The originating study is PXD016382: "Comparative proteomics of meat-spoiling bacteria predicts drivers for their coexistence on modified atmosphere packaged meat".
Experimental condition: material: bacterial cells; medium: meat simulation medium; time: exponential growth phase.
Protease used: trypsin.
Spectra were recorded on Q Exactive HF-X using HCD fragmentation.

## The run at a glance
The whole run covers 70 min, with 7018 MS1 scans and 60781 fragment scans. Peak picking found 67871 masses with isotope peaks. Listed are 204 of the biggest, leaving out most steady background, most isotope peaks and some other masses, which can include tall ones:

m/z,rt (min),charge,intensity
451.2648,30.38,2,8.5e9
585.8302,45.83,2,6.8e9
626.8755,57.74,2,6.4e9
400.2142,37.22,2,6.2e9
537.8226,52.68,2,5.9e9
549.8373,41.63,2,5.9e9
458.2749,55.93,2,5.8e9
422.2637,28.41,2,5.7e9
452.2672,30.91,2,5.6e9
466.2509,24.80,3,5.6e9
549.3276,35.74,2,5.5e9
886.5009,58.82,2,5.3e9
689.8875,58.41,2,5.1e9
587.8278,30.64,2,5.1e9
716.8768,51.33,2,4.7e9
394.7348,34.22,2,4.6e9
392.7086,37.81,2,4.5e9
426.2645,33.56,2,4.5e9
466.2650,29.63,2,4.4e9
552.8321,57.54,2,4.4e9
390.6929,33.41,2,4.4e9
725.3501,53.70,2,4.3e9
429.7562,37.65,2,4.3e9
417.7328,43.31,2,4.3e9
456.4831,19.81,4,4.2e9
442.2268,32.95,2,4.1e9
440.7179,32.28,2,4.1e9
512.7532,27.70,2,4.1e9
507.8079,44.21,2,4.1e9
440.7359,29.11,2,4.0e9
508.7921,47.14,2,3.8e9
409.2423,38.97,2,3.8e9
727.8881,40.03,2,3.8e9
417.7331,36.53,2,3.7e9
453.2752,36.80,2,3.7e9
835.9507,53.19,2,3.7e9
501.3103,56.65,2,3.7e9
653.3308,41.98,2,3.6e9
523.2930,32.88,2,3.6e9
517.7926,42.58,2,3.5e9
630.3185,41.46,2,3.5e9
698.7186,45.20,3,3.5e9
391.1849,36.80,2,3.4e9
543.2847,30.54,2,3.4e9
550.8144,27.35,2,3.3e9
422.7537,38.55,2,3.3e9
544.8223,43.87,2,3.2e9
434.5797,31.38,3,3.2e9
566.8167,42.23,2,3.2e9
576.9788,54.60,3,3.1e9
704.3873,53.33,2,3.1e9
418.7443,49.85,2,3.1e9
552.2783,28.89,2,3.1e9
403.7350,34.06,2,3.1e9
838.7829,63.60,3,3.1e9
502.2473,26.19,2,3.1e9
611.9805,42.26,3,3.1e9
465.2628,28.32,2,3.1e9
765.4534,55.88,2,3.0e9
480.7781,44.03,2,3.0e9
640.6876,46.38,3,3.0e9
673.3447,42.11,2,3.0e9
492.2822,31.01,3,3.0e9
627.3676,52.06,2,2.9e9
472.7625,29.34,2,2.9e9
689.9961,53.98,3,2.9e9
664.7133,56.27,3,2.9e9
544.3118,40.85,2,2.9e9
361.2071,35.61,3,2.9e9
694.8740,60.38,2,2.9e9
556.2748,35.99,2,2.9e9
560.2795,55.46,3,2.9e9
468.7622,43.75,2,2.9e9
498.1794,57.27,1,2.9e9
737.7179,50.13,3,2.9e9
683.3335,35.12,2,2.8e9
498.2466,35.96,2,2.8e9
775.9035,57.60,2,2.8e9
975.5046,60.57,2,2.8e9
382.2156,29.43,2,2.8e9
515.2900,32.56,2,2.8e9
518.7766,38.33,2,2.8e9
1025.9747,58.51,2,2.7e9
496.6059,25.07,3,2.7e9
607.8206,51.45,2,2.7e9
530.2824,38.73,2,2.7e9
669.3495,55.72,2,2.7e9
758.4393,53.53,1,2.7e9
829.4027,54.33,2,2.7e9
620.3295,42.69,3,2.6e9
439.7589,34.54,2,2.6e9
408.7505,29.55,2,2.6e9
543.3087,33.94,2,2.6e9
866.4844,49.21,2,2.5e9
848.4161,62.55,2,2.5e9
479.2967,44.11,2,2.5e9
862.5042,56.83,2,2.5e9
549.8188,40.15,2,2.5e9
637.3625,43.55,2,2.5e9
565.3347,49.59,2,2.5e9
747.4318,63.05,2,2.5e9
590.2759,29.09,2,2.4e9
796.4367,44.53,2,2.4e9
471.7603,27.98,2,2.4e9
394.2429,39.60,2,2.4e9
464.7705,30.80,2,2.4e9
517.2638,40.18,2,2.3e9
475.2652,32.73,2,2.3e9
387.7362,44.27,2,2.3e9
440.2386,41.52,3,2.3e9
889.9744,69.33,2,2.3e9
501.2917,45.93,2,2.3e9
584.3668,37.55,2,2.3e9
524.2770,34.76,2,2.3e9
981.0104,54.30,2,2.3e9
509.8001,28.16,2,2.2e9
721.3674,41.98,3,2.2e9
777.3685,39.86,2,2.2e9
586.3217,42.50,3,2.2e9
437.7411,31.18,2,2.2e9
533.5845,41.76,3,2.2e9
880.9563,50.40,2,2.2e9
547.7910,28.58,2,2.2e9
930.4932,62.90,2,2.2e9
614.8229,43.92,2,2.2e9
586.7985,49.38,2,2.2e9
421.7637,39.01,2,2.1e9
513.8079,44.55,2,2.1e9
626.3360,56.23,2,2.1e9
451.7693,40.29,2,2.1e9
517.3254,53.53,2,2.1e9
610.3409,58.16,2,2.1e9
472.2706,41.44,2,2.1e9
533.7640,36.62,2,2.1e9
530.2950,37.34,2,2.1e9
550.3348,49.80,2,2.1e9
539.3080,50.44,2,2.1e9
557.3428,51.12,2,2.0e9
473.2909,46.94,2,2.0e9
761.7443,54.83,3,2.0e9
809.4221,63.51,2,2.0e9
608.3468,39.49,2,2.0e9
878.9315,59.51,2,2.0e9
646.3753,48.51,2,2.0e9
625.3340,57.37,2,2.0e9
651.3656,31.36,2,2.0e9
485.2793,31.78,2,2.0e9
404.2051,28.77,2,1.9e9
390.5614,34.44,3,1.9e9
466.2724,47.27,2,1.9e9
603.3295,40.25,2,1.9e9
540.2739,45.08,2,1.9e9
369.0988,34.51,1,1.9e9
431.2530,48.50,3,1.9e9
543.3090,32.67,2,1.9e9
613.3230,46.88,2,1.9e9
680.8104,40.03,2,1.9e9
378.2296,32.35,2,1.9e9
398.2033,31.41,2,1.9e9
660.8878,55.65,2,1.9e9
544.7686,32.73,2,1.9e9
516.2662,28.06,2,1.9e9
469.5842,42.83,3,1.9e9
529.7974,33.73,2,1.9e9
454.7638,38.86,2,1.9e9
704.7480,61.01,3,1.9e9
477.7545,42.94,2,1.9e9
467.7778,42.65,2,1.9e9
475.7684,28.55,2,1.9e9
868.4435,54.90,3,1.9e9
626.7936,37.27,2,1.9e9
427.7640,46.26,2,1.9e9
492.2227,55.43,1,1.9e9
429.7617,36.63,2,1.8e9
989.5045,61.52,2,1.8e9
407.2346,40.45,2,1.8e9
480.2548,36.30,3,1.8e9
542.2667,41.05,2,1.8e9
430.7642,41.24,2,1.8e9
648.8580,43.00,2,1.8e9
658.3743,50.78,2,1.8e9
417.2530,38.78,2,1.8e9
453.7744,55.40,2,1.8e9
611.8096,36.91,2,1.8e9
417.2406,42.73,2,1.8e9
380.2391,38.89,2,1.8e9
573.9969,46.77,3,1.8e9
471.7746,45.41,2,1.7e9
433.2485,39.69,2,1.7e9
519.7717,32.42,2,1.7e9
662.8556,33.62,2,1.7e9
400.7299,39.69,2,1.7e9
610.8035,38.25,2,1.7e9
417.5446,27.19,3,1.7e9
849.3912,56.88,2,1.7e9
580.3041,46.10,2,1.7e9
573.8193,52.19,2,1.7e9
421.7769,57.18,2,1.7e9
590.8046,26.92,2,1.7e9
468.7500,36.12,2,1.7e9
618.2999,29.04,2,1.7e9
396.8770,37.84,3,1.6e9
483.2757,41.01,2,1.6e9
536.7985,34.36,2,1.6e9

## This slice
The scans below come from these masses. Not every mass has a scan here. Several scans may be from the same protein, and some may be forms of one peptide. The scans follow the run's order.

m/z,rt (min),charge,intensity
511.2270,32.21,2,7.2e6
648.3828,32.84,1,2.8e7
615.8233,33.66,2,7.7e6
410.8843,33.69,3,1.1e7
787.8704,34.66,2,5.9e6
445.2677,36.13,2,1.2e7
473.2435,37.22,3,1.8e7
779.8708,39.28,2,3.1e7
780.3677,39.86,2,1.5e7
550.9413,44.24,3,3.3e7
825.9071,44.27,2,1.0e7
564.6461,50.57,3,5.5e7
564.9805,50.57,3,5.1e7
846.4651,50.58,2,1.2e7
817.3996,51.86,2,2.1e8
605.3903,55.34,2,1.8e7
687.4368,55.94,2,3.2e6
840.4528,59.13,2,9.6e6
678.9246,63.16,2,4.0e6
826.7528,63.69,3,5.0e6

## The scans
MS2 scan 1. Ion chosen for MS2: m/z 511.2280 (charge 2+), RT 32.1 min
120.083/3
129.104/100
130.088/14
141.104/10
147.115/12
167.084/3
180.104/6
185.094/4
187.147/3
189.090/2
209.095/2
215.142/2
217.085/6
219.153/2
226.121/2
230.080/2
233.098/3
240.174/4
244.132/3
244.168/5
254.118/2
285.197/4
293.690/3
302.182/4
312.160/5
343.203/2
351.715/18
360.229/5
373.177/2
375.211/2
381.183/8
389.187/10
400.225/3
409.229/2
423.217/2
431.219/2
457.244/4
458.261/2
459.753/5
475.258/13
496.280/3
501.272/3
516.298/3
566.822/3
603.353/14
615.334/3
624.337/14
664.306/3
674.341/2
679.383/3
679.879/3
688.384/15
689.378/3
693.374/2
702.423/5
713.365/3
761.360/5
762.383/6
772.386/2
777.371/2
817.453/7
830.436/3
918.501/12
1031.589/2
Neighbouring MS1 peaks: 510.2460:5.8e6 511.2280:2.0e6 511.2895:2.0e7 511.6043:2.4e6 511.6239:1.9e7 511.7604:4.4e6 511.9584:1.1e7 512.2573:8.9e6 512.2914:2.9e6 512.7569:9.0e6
Explained peaks: y1-H2O (129.104); y1-NH3 (130.088); y1 (147.115); y7++ (381.183); y7 (761.360); y2 (244.168); y6 (664.306); a2 (233.098); y3 (375.211)
Top candidate: EMPSSDMPK (90%)
From: Energy-coupling factor transporter ATPase (KII88_06455, A0AB35G0A7)

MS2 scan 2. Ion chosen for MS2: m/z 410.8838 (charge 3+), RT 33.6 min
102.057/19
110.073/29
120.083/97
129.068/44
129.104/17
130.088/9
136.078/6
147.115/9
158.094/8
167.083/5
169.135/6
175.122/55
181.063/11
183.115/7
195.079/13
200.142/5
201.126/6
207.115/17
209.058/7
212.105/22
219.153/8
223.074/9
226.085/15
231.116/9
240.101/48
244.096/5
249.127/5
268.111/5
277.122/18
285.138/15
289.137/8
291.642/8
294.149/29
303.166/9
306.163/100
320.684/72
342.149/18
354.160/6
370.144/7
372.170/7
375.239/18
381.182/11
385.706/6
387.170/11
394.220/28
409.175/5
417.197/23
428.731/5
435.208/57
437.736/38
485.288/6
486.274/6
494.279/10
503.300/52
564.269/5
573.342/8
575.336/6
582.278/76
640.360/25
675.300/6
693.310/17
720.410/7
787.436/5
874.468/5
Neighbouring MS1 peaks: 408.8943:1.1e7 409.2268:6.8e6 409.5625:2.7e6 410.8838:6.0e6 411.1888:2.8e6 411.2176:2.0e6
Explained peaks: imm. F (120.083); y5++ (320.684); y1 (175.122); y4 (503.300); y7++ (437.736); imm. H (110.073); y6++ (394.220); y5 (640.360); a1 (102.057); y3 (375.239); internal FH (285.138); b2-H2O (226.085); y8++ (494.279); y1-NH3 (158.094); internal LS-H2O (183.115); internal SFH (372.170); y4-H2O (485.288); y4-NH3 (486.274); y6-NH3++ (385.706); internal LS (201.126); internal SFH-H2O (354.160); y6 (787.436); y7-H2O++ (428.731); b2 (244.096); y7 (874.468)
Top candidate: ENLSFHQTVR (99%)
From: Thymidylate kinase (tmk, A0A9Q3SU05)

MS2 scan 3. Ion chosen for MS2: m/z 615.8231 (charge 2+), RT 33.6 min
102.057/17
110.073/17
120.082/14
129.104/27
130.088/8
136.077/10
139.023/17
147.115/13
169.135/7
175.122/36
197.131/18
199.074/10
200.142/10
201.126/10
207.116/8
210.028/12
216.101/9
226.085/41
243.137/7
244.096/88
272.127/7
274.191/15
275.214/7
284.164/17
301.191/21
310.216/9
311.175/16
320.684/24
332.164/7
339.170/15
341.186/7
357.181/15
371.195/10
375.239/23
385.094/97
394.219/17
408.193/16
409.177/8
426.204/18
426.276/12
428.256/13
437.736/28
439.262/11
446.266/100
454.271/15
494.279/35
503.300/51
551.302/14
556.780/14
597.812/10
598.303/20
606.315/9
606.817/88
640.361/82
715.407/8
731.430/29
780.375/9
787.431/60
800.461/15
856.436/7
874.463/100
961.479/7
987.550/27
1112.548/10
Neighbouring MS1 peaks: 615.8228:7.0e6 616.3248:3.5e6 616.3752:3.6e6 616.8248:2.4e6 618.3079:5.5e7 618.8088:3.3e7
The same neutral mass as scan 2, in a different charge state and at about the same time. The peaks in common include that scan's y4, y5, y5++, y6, y6++, y7, y7++ and y8++.
Explained peaks: y7 (874.463); b2 (244.096); precursor-H2O++ (606.817); y5 (640.361); y6 (787.431); y4 (503.300); b2-H2O (226.085); y1 (175.122); y8++ (494.279); y7++ (437.736); y8 (987.550); y5++ (320.684); y3 (375.239); b4-H2O (426.204); y6++ (394.219); a1 (102.057); imm. H (110.073); b3 (357.181); y2 (274.191); b3-H2O (339.170); imm. F (120.082); y9++ (551.302); internal LS (201.126); a2 (216.101)
Top candidate: ENLSFHQTVR (99%)
From: Thymidylate kinase (tmk, A0A9Q3SU05)

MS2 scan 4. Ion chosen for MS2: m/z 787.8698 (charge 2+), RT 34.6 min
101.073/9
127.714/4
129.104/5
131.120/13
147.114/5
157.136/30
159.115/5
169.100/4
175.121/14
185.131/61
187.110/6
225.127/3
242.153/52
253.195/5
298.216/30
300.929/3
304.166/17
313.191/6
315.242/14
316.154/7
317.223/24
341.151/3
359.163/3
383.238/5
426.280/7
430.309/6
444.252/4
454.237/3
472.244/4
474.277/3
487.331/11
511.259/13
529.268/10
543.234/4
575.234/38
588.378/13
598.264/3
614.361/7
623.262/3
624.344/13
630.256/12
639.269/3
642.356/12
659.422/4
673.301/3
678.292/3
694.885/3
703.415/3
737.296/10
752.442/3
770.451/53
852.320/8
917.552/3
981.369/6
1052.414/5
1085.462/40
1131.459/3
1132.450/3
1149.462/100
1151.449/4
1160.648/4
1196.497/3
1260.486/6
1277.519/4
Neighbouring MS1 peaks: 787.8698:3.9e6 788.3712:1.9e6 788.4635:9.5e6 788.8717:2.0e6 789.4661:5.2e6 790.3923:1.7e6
Explained peaks: y10 (1149.462); b2 (185.131); internal LQ (242.153); y10-CH4SO (1085.462); y10++ (575.234); b3 (298.216); a2 (157.136); y2 (304.166); y1 (175.121); y11-H2O++ (630.256); y6 (737.296); imm. Q (101.073); y7 (852.320); b4 (426.280); y11-NH3 (1260.486); y8 (981.369); y9 (1052.414); y11 (1277.519); y10-CH4SO++ (543.234); internal PA (169.100); y6-CH4SO (673.301); y10-H2O (1131.459); y11++ (639.269)
Top candidate: AILQPAEDNGM[+15.9949]DER (99%)
From: Thymidylate kinase (tmk, A0A9Q3SU05)

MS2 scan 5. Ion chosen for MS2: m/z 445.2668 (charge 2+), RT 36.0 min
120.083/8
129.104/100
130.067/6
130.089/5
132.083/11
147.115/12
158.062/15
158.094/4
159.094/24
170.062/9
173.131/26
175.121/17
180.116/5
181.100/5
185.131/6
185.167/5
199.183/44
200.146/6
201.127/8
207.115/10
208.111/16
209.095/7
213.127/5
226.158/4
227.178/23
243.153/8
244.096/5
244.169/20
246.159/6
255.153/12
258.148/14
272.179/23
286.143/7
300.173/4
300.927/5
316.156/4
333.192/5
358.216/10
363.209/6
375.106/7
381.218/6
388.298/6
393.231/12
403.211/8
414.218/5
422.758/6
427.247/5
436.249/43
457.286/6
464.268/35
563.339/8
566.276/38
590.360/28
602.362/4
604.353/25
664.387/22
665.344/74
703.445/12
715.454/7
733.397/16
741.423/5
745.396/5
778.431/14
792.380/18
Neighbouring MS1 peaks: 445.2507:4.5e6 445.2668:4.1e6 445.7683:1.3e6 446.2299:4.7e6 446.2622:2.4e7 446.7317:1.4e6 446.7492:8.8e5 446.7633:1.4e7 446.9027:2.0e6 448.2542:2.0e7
Explained peaks: y1-H2O (129.104); y5 (590.360); imm. W (159.094); a2 (272.179); y1 (147.115); y6 (703.445); b6-H2O++ (363.209); y3 (388.298); y1-NH3 (130.089); b2 (300.173)
Top candidate: WLSDLKK (95%)
From: Energy-coupling factor transporter ATPase (KII88_06455, A0AB35G0A7)

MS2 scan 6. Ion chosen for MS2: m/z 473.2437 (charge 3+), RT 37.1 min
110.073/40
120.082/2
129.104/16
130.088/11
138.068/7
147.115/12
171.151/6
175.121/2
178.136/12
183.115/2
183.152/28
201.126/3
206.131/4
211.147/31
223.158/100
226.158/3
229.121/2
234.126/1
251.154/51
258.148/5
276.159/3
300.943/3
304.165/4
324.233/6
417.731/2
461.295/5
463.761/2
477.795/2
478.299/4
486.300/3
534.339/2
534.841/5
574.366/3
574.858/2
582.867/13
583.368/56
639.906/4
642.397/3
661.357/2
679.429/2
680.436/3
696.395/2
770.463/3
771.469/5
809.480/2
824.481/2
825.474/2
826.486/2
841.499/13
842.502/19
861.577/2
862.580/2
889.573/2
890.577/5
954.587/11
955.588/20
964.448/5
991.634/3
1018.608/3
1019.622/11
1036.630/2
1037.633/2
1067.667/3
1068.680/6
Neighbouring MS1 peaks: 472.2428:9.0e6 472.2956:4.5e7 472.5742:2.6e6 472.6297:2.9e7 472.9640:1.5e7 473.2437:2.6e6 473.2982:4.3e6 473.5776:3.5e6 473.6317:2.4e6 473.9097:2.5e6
Explained peaks: y8 (964.448); y2 (304.165); a2 (201.126); b2 (229.121); y1 (175.121)
Top candidate: LDPKPDGYLDER (90%)
From: Energy-coupling factor transporter ATPase (KII88_06455, A0AB35G0A7)
Probable co-eluting peptide: HIPLIAQRPIEK [z=3] - y1 (147.115); b2 (251.154); y2 (276.159); b4 (461.295); y4 (486.300); y5 (642.397); y6 (770.463); y7 (841.499); y8 (954.587); y9 (1067.667)

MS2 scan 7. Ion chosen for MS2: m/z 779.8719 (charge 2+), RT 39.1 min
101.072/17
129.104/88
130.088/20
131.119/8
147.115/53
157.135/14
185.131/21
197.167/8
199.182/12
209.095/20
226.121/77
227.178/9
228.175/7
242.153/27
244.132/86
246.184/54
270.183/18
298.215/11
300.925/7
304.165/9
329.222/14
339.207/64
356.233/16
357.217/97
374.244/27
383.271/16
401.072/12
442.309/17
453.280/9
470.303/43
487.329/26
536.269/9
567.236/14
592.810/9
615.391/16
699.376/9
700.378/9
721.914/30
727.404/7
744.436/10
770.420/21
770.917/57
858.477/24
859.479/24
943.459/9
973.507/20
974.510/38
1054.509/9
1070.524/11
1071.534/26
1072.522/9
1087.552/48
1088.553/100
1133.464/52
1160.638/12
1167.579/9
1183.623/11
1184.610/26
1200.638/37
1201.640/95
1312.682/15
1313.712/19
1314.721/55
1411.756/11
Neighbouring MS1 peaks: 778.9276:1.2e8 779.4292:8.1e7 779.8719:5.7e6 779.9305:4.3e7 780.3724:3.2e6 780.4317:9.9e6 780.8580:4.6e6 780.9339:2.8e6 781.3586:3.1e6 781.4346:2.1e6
Against scan 4, the neutral mass is about 16.00 Da lighter. Shared peaks include that scan's b2, b3 and y2. Moved by the same mass, divided by the ion's charge: scan 4's y10 to 1133.464, y10++ to 567.236.
Explained peaks: y10 (1133.464); b2 (185.131); imm. Q (101.072); y10++ (567.236); a2 (157.135); b3 (298.215); y2 (304.165)
Top candidate: AILQPAEDNGMDER (90%)
From: Thymidylate kinase (tmk, A0A9Q3SU05)
Probable co-eluting peptide: DKLLNDNEQLQVK [z=2] - y1 (147.115); b2 (244.132); y2 (246.184); b3 (357.217); y3 (374.244); b4 (470.303); y4 (487.329); y5 (615.391); b6 (699.376); y6 (744.436); y7 (858.477); y8 (973.507); b9 (1070.524); y9 (1087.552); y10 (1200.638); y11 (1313.712)

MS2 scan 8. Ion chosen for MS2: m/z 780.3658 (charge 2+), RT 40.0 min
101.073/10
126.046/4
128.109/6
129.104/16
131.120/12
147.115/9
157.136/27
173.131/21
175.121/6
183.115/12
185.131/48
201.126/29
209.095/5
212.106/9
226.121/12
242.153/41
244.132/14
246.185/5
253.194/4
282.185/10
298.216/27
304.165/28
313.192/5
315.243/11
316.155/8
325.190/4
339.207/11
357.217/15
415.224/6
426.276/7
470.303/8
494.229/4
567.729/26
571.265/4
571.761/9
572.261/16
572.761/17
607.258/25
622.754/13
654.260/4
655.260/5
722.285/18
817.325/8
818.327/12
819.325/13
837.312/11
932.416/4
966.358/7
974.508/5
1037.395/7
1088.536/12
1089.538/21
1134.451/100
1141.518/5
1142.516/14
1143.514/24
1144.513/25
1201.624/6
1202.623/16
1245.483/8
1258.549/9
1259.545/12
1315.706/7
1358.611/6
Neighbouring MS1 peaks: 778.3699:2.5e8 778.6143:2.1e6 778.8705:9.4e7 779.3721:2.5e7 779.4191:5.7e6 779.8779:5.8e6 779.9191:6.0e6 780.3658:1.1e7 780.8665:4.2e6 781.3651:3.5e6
Compared with scan 7, the neutral mass is about 0.99 Da heavier. Recurring here: that scan's b2, b3 and y2. Moved by the same mass, divided by the ion's charge: scan 7's y10 to 1134.451, y10++ to 567.729.
Explained peaks: y10 (1134.451); b2 (185.131); internal LQ (242.153); y2 (304.165); a2 (157.136); b3 (298.216); y10++ (567.729); y5 (607.258); y6 (722.285); y11-H2O++ (622.754); internal QP (226.121); internal LQP (339.207); y7 (837.312); imm. Q (101.073); y11-NH3 (1245.483); y9 (1037.395); b4 (426.276); y8 (966.358); y1 (175.121)
Top candidate: AILQPAEDN[+0.9840]GMDER (99%)
From: Thymidylate kinase (tmk, A0A9Q3SU05)

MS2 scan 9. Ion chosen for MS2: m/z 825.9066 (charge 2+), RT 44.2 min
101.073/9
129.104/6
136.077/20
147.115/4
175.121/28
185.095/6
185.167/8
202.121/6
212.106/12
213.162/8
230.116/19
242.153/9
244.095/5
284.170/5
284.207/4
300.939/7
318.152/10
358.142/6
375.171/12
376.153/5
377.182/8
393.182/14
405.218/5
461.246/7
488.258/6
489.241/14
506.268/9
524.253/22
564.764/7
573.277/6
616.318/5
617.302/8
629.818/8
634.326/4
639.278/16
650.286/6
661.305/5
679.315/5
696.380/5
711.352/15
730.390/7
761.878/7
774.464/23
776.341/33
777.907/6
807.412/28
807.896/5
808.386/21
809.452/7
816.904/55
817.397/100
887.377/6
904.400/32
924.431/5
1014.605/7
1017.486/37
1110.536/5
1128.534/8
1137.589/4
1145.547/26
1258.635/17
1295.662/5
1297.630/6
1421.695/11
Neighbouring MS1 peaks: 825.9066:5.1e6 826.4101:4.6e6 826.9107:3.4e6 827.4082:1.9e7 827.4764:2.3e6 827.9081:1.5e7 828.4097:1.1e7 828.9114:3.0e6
Explained peaks: precursor-NH3++ (817.397); precursor-H2O++ (816.904); y8 (1017.486); y6 (776.341); y7 (904.400); y1 (175.121); y9 (1145.547); y4 (524.253); imm. Y (136.077); b2 (230.116); y10 (1258.635); y5 (639.278); y11++ (711.352); b4-NH3 (489.241); b3 (393.182); b3-H2O (375.171); b2-H2O (212.106); y11 (1421.695); a1 (101.073); internal LQ (242.153); b4 (506.268); y10++ (629.818); b5-NH3 (617.302); y3 (377.182); y12++ (761.878); b6-NH3 (730.390); y9-NH3++ (564.764); b4-H2O (488.258); y7-NH3 (887.377); a2 (202.121); y9++ (573.277); b5-H2O (616.318); internal YLQ (405.218); b3-NH3 (376.153); b9-NH3 (1110.536); b5 (634.326)
Top candidate: QTYLQLQHDFSDR (99%)
From: Thymidylate kinase (tmk, A0A9Q3SU05)

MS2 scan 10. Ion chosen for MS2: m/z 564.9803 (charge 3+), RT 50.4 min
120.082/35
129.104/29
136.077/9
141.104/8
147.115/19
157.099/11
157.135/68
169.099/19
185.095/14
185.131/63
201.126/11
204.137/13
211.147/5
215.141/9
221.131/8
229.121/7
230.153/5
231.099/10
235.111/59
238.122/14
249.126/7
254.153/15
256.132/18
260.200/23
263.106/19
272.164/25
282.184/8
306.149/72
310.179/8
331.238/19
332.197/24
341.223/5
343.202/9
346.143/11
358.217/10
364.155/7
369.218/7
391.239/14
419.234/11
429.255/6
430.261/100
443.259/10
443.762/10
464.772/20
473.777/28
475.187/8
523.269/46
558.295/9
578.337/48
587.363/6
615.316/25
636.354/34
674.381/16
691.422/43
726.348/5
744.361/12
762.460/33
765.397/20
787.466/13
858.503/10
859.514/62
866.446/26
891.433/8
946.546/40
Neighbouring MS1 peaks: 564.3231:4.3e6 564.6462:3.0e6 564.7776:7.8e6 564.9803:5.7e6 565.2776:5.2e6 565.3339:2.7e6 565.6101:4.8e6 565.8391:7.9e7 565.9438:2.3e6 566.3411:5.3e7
Explained peaks: imm. F (120.082); y1-H2O (129.104); y7 (615.316); y4 (332.197); y1 (147.115); y2 (204.137); y8 (744.361); y6 (558.295); y9 (891.433); b3-NH3 (310.179); b5 (587.363); b2 (230.153); y8-H2O (726.348)
Top candidate: TKPLFITFEGPEGAGK isolated at M+1 (90%)
From: Thymidylate kinase (tmk, A0A9Q3SU05)

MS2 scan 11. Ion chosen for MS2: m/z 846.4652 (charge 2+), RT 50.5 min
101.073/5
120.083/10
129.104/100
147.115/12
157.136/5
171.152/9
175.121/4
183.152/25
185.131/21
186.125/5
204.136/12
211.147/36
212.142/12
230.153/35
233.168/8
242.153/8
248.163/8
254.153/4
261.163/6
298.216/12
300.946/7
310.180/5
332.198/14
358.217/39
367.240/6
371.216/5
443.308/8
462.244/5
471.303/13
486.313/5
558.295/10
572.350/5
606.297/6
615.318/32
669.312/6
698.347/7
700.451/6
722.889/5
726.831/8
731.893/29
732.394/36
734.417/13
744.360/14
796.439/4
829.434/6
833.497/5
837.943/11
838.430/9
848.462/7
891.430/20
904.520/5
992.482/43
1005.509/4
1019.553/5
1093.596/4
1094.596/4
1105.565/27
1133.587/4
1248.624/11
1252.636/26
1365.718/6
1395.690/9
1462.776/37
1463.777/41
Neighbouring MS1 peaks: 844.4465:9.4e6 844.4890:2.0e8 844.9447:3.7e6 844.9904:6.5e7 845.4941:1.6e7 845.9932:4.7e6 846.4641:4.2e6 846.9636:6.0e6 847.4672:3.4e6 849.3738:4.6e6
Explained peaks: y1-H2O (129.104); y10 (992.482); y14 isotope (1463.777); internal PLF (358.217); y14 (1462.776); internal PL (211.147); y14++ isotope (732.394); b2 (230.153); y7 (615.318); y14++ (731.893); y11 (1105.565); y12 (1252.636); internal PL-CO (183.152); y9 (891.430); y4 (332.198); y8 (744.360); internal PLFI (471.303); b2-H2O (212.142); y2 (204.136); y1 (147.115); y6 (558.295); imm. F (120.083); internal LF-CO (233.168); internal LF (261.163); b6 (700.451); y13 (1365.718); b3-NH3 (310.180); y2-H2O (186.125); y14-H2O++ (722.889); internal KPLF (486.313); internal PLFIT (572.350)
Top candidate: TKPLFITFEGPEGAGK (99%)
From: Thymidylate kinase (tmk, A0A9Q3SU05)

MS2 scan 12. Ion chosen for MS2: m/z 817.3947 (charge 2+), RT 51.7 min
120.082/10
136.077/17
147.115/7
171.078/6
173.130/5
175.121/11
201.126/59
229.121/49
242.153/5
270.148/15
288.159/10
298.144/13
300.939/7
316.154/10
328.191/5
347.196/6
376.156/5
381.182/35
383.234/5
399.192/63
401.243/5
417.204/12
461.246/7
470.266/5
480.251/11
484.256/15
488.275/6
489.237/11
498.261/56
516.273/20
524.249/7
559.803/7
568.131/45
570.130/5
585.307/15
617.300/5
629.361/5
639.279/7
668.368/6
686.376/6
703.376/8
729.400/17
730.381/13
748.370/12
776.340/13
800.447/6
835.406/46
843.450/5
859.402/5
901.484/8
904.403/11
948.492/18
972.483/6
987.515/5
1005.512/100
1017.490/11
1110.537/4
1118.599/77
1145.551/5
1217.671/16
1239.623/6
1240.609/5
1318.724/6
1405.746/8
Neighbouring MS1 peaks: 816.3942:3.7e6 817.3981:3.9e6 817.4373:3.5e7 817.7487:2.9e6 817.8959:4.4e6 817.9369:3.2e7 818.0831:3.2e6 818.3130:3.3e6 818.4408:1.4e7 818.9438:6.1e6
Relative to scan 9, the neutral mass is about 17.02 Da lighter. Shared peaks include scan 9's y1, y4, y5, y6, y7, y8 and y9. Shifted by that mass: scan 9's b3 to 376.156, b4 to 489.237, b5 to 617.300.
Explained peaks: b8++ (498.261); imm. Y (136.077); y6 (776.340); b6 (730.381); y7 (904.403); y1 (175.121); b4 (489.237); y8 (1017.490); imm. F (120.082); y4 (524.249); y5 (639.279); a4 (461.246); b5 (617.300); b3 (376.156); y9 (1145.551); y10-H2O (1240.609); b9 (1110.537)
Top candidate: [-17.0265]-QTYLQLQHDFSDR (90%)
From: Thymidylate kinase (tmk, A0A9Q3SU05)
Probable co-eluting peptide: DISTVLGISYTHAEK [z=2] - y1 (147.115); b2 (229.121); b3 (316.154); y3 (347.196); b4 (417.204); y4 (484.256); b5 (516.273); y5 (585.307); b6 (629.361); b7 (686.376); y6 (748.370); y7 (835.406); y8 (948.492); y9 (1005.512); y10 (1118.599); y11 (1217.671); y12 (1318.724); y13 (1405.746)

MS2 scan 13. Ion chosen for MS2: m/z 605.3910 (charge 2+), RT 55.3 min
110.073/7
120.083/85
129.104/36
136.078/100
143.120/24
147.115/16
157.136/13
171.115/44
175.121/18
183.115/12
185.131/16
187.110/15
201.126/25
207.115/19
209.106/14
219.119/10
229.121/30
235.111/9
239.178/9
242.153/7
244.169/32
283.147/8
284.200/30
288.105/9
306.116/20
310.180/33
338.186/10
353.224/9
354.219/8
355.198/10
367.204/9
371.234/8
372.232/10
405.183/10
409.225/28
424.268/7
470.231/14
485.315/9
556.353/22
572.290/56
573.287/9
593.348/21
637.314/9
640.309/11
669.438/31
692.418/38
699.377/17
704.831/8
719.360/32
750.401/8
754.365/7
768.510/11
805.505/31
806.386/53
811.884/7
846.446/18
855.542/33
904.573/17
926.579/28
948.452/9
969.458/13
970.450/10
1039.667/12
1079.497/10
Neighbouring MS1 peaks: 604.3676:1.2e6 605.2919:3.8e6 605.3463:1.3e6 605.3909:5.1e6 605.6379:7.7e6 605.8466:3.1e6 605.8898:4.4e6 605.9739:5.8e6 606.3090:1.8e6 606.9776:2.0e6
Explained peaks: b2 (171.115); y1-H2O (129.104); y8 (855.542); y2 (244.169); y6 (669.438); b3 (284.200); y9 (926.579); a2 (143.120); y5 (556.353); y1 (147.115); y10 (1039.667); y7 (768.510); y3 (372.232); y4 (485.315); internal LASV (371.234); y3-H2O (354.219)
Top candidate: VALASVLALQPK (99%)
From: Energy-coupling factor transporter ATPase (KII88_06455, A0AB35G0A7)

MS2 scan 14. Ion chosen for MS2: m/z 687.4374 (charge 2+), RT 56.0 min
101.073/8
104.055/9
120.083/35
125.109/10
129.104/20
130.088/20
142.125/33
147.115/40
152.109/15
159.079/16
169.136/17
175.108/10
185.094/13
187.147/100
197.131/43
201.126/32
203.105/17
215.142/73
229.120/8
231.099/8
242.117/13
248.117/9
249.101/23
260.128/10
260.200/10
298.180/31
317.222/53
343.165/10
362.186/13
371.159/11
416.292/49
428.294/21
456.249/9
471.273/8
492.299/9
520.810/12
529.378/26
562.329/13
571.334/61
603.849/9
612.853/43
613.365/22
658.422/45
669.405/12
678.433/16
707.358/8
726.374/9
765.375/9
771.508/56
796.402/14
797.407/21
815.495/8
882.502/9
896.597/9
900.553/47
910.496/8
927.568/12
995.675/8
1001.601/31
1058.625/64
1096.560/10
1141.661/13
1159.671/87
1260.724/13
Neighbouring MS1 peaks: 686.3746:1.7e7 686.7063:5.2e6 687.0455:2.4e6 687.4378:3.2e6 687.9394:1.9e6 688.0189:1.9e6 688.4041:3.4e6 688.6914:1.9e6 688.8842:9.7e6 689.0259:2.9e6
Explained peaks: y1 (147.115); b2-NH3 (249.101); y4 (428.294); y1-NH3 (130.088); precursor-H2O++ (678.433); b3-NH3 (362.186); y2 (260.200); y8 (896.597); b2-H2O (248.117); a1 (101.073)
Top candidate: QHLVEIILPALK (90%)
From: Thymidylate kinase (tmk, A0A9Q3SU05)

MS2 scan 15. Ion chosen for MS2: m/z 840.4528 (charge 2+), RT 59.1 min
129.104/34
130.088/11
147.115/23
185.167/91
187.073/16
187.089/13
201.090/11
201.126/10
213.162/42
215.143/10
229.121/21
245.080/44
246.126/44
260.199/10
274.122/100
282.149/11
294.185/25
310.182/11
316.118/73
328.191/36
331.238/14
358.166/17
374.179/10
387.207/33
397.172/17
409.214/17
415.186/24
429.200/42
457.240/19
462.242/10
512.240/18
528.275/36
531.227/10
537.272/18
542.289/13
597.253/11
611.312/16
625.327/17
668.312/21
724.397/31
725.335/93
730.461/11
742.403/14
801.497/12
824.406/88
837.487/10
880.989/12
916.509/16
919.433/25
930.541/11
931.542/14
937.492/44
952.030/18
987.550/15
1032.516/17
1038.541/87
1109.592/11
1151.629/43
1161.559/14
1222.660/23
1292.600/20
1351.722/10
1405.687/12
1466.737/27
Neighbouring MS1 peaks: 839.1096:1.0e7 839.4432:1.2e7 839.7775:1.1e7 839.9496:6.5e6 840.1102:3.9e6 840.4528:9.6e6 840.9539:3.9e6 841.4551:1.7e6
Explained peaks: y6 (725.335); a2 (185.167); y7 (824.406); y9 (1038.541); internal DEA (316.118); internal DE (245.080); y8 (937.492); y10 (1151.629); internal IDEA (429.200); b2 (213.162); b5 (528.275); b3 (328.191); y1-H2O (129.104); b7-H2O (724.397); y13 (1466.737); y2 (294.185); y1 (147.115); y11 (1222.660); internal ID (229.121); y5 (668.312); b4 (457.240); y4 (537.272); internal IDE (358.166); y3 (409.214); b7 (742.403); b3-H2O (310.182); y1-NH3 (130.088); internal EA (201.090); internal LT (215.143); internal ID-CO (201.126); b8-H2O (837.487)
Top candidate: VIDEALTIVGMQDFK isolated at M+1 (99%)
From: Energy-coupling factor transporter ATPase (KII88_06455, A0AB35G0A7)

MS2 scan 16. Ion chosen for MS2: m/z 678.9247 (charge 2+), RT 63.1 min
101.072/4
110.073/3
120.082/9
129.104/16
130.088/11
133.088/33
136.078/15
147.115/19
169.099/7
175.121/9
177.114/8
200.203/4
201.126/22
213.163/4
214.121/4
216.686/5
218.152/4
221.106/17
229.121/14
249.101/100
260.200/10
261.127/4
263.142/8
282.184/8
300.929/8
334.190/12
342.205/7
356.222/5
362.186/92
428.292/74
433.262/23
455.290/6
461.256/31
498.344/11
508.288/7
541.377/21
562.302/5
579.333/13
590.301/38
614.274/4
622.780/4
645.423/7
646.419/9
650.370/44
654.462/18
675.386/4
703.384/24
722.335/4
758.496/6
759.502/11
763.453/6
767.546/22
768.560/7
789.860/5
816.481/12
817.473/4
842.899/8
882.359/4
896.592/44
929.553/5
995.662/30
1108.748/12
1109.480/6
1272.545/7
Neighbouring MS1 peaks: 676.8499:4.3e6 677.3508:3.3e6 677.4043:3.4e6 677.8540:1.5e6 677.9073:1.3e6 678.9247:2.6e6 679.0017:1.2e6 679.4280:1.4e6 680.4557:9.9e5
Against scan 14, this peptide measures about 17.03 Da lighter. Recurring here: scan 14's y1, y2, y4 and y8.
Explained peaks: b2 (249.101); b3 (362.186); y4 (428.292); y8 (896.592); b5 (590.301); b4 (461.256); y9 (995.662); b6 (703.384); a4 (433.262); internal VE-CO (201.126); y7 (767.546); y5 (541.377); y1 (147.115); y6 (654.462); a2 (221.106); y1-H2O (129.104); internal VE (229.121); y10 (1108.748); a3 (334.190); y1-NH3 (130.088); y2 (260.200); internal LPA (282.184); internal LVE (342.205); internal PA (169.099); internal LVEI (455.290); b8 (929.553); internal EII (356.222); a5 (562.302); imm. Q (101.072); a6 (675.386); internal LV (213.163); imm. H (110.073)
Top candidate: [-17.0265]-QHLVEIILPALK (99%)
From: Thymidylate kinase (tmk, A0A9Q3SU05)

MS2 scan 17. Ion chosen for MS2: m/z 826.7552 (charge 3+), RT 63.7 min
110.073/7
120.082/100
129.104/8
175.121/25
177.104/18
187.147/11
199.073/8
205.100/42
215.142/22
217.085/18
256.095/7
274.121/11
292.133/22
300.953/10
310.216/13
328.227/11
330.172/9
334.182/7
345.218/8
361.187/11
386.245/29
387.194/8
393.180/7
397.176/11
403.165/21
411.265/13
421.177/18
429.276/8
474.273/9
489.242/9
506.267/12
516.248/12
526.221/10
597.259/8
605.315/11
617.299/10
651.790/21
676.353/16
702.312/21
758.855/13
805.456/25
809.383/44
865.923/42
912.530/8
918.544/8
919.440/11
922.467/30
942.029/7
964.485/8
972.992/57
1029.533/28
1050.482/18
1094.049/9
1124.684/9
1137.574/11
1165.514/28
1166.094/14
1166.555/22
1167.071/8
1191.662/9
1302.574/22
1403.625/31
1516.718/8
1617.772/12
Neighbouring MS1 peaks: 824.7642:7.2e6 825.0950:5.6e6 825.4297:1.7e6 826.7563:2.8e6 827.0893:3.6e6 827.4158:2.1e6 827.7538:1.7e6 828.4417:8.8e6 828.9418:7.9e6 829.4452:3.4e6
Explained peaks: imm. F (120.082); y17++ (972.992); y14++ (809.383); y15++ (865.923); b2 (205.100); y12 (1403.625); y16++ (922.467); y10 (1165.514); y18++ (1029.533); y1 (175.121); y11 (1302.574); internal LT (215.142); b3 (292.133); y12++ (702.312); b4-H2O (403.165); y11++ (651.790); y9 (1050.482); a2 (177.104); b4 (421.177); internal SE (217.085); y6 (676.353); y21++ (1166.094); y13++ (758.855); internal LTL-H2O (310.216); b5-H2O (516.248); y20++ (1137.574); internal LTL (328.227); internal LT-CO (187.147); y3 (361.187); b3-H2O (274.121); y8 (919.440); y5 (605.315); b6-H2O (617.299); internal SEL (330.172); y19++ (1094.049); y4 (474.273); y13 (1516.718); internal TLIT (429.276); y17-NH3++ (964.485); internal GSEL (387.194); internal SE-H2O (199.073); a4 (393.180); imm. H (110.073)
Top candidate: FGSELTLITITHDMNEAMLADR (90%)
From: Energy-coupling factor transporter ATPase (KII88_06455, A0AB35G0A7)

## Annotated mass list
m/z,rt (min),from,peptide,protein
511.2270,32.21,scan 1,EMPSSDMPK,Energy-coupling factor transporter ATPase (A0AB35G0A7)
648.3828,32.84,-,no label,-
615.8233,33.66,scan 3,ENLSFHQTVR,tmk
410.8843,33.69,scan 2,ENLSFHQTVR,tmk
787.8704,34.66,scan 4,AILQPAEDNGM[+15.9949]DER,tmk
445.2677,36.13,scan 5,WLSDLKK,Energy-coupling factor transporter ATPase (A0AB35G0A7)
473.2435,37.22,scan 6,LDPKPDGYLDER,Energy-coupling factor transporter ATPase (A0AB35G0A7)
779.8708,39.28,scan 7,AILQPAEDNGMDER,tmk
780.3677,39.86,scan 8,AILQPAEDN[+0.9840]GMDER,tmk
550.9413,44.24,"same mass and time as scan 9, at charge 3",QTYLQLQHDFSDR,tmk
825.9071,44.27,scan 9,QTYLQLQHDFSDR,tmk
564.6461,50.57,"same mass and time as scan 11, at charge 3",TKPLFITFEGPEGAGK,tmk
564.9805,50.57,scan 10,TKPLFITFEGPEGAGK isolated at M+1,tmk
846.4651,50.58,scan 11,TKPLFITFEGPEGAGK,tmk
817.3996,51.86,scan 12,[-17.0265]-QTYLQLQHDFSDR,tmk
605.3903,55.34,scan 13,VALASVLALQPK,Energy-coupling factor transporter ATPase (A0AB35G0A7)
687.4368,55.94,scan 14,QHLVEIILPALK,tmk
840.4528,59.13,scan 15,VIDEALTIVGMQDFK isolated at M+1,Energy-coupling factor transporter ATPase (A0AB35G0A7)
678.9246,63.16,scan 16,[-17.0265]-QHLVEIILPALK,tmk
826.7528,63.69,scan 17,FGSELTLITITHDMNEAMLADR,Energy-coupling factor transporter ATPase (A0AB35G0A7)

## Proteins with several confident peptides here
- Scans 1, 5, 6, 13, 15 and 17: 6 peptides of Energy-coupling factor transporter ATPase (KII88_06455, A0AB35G0A7). These scans cover residues 109-132, 147-158, 188-209, 251-262 and 267-273 of its 273 residues.
- Scans 2, 3, 4, 7, 8, 9, 10, 11, 12, 14 and 16: 5 peptides of Thymidylate kinase (tmk, A0A9Q3SU05). These scans cover residues 2-17, 53-66, 78-89 and 162-184 of its 214 residues.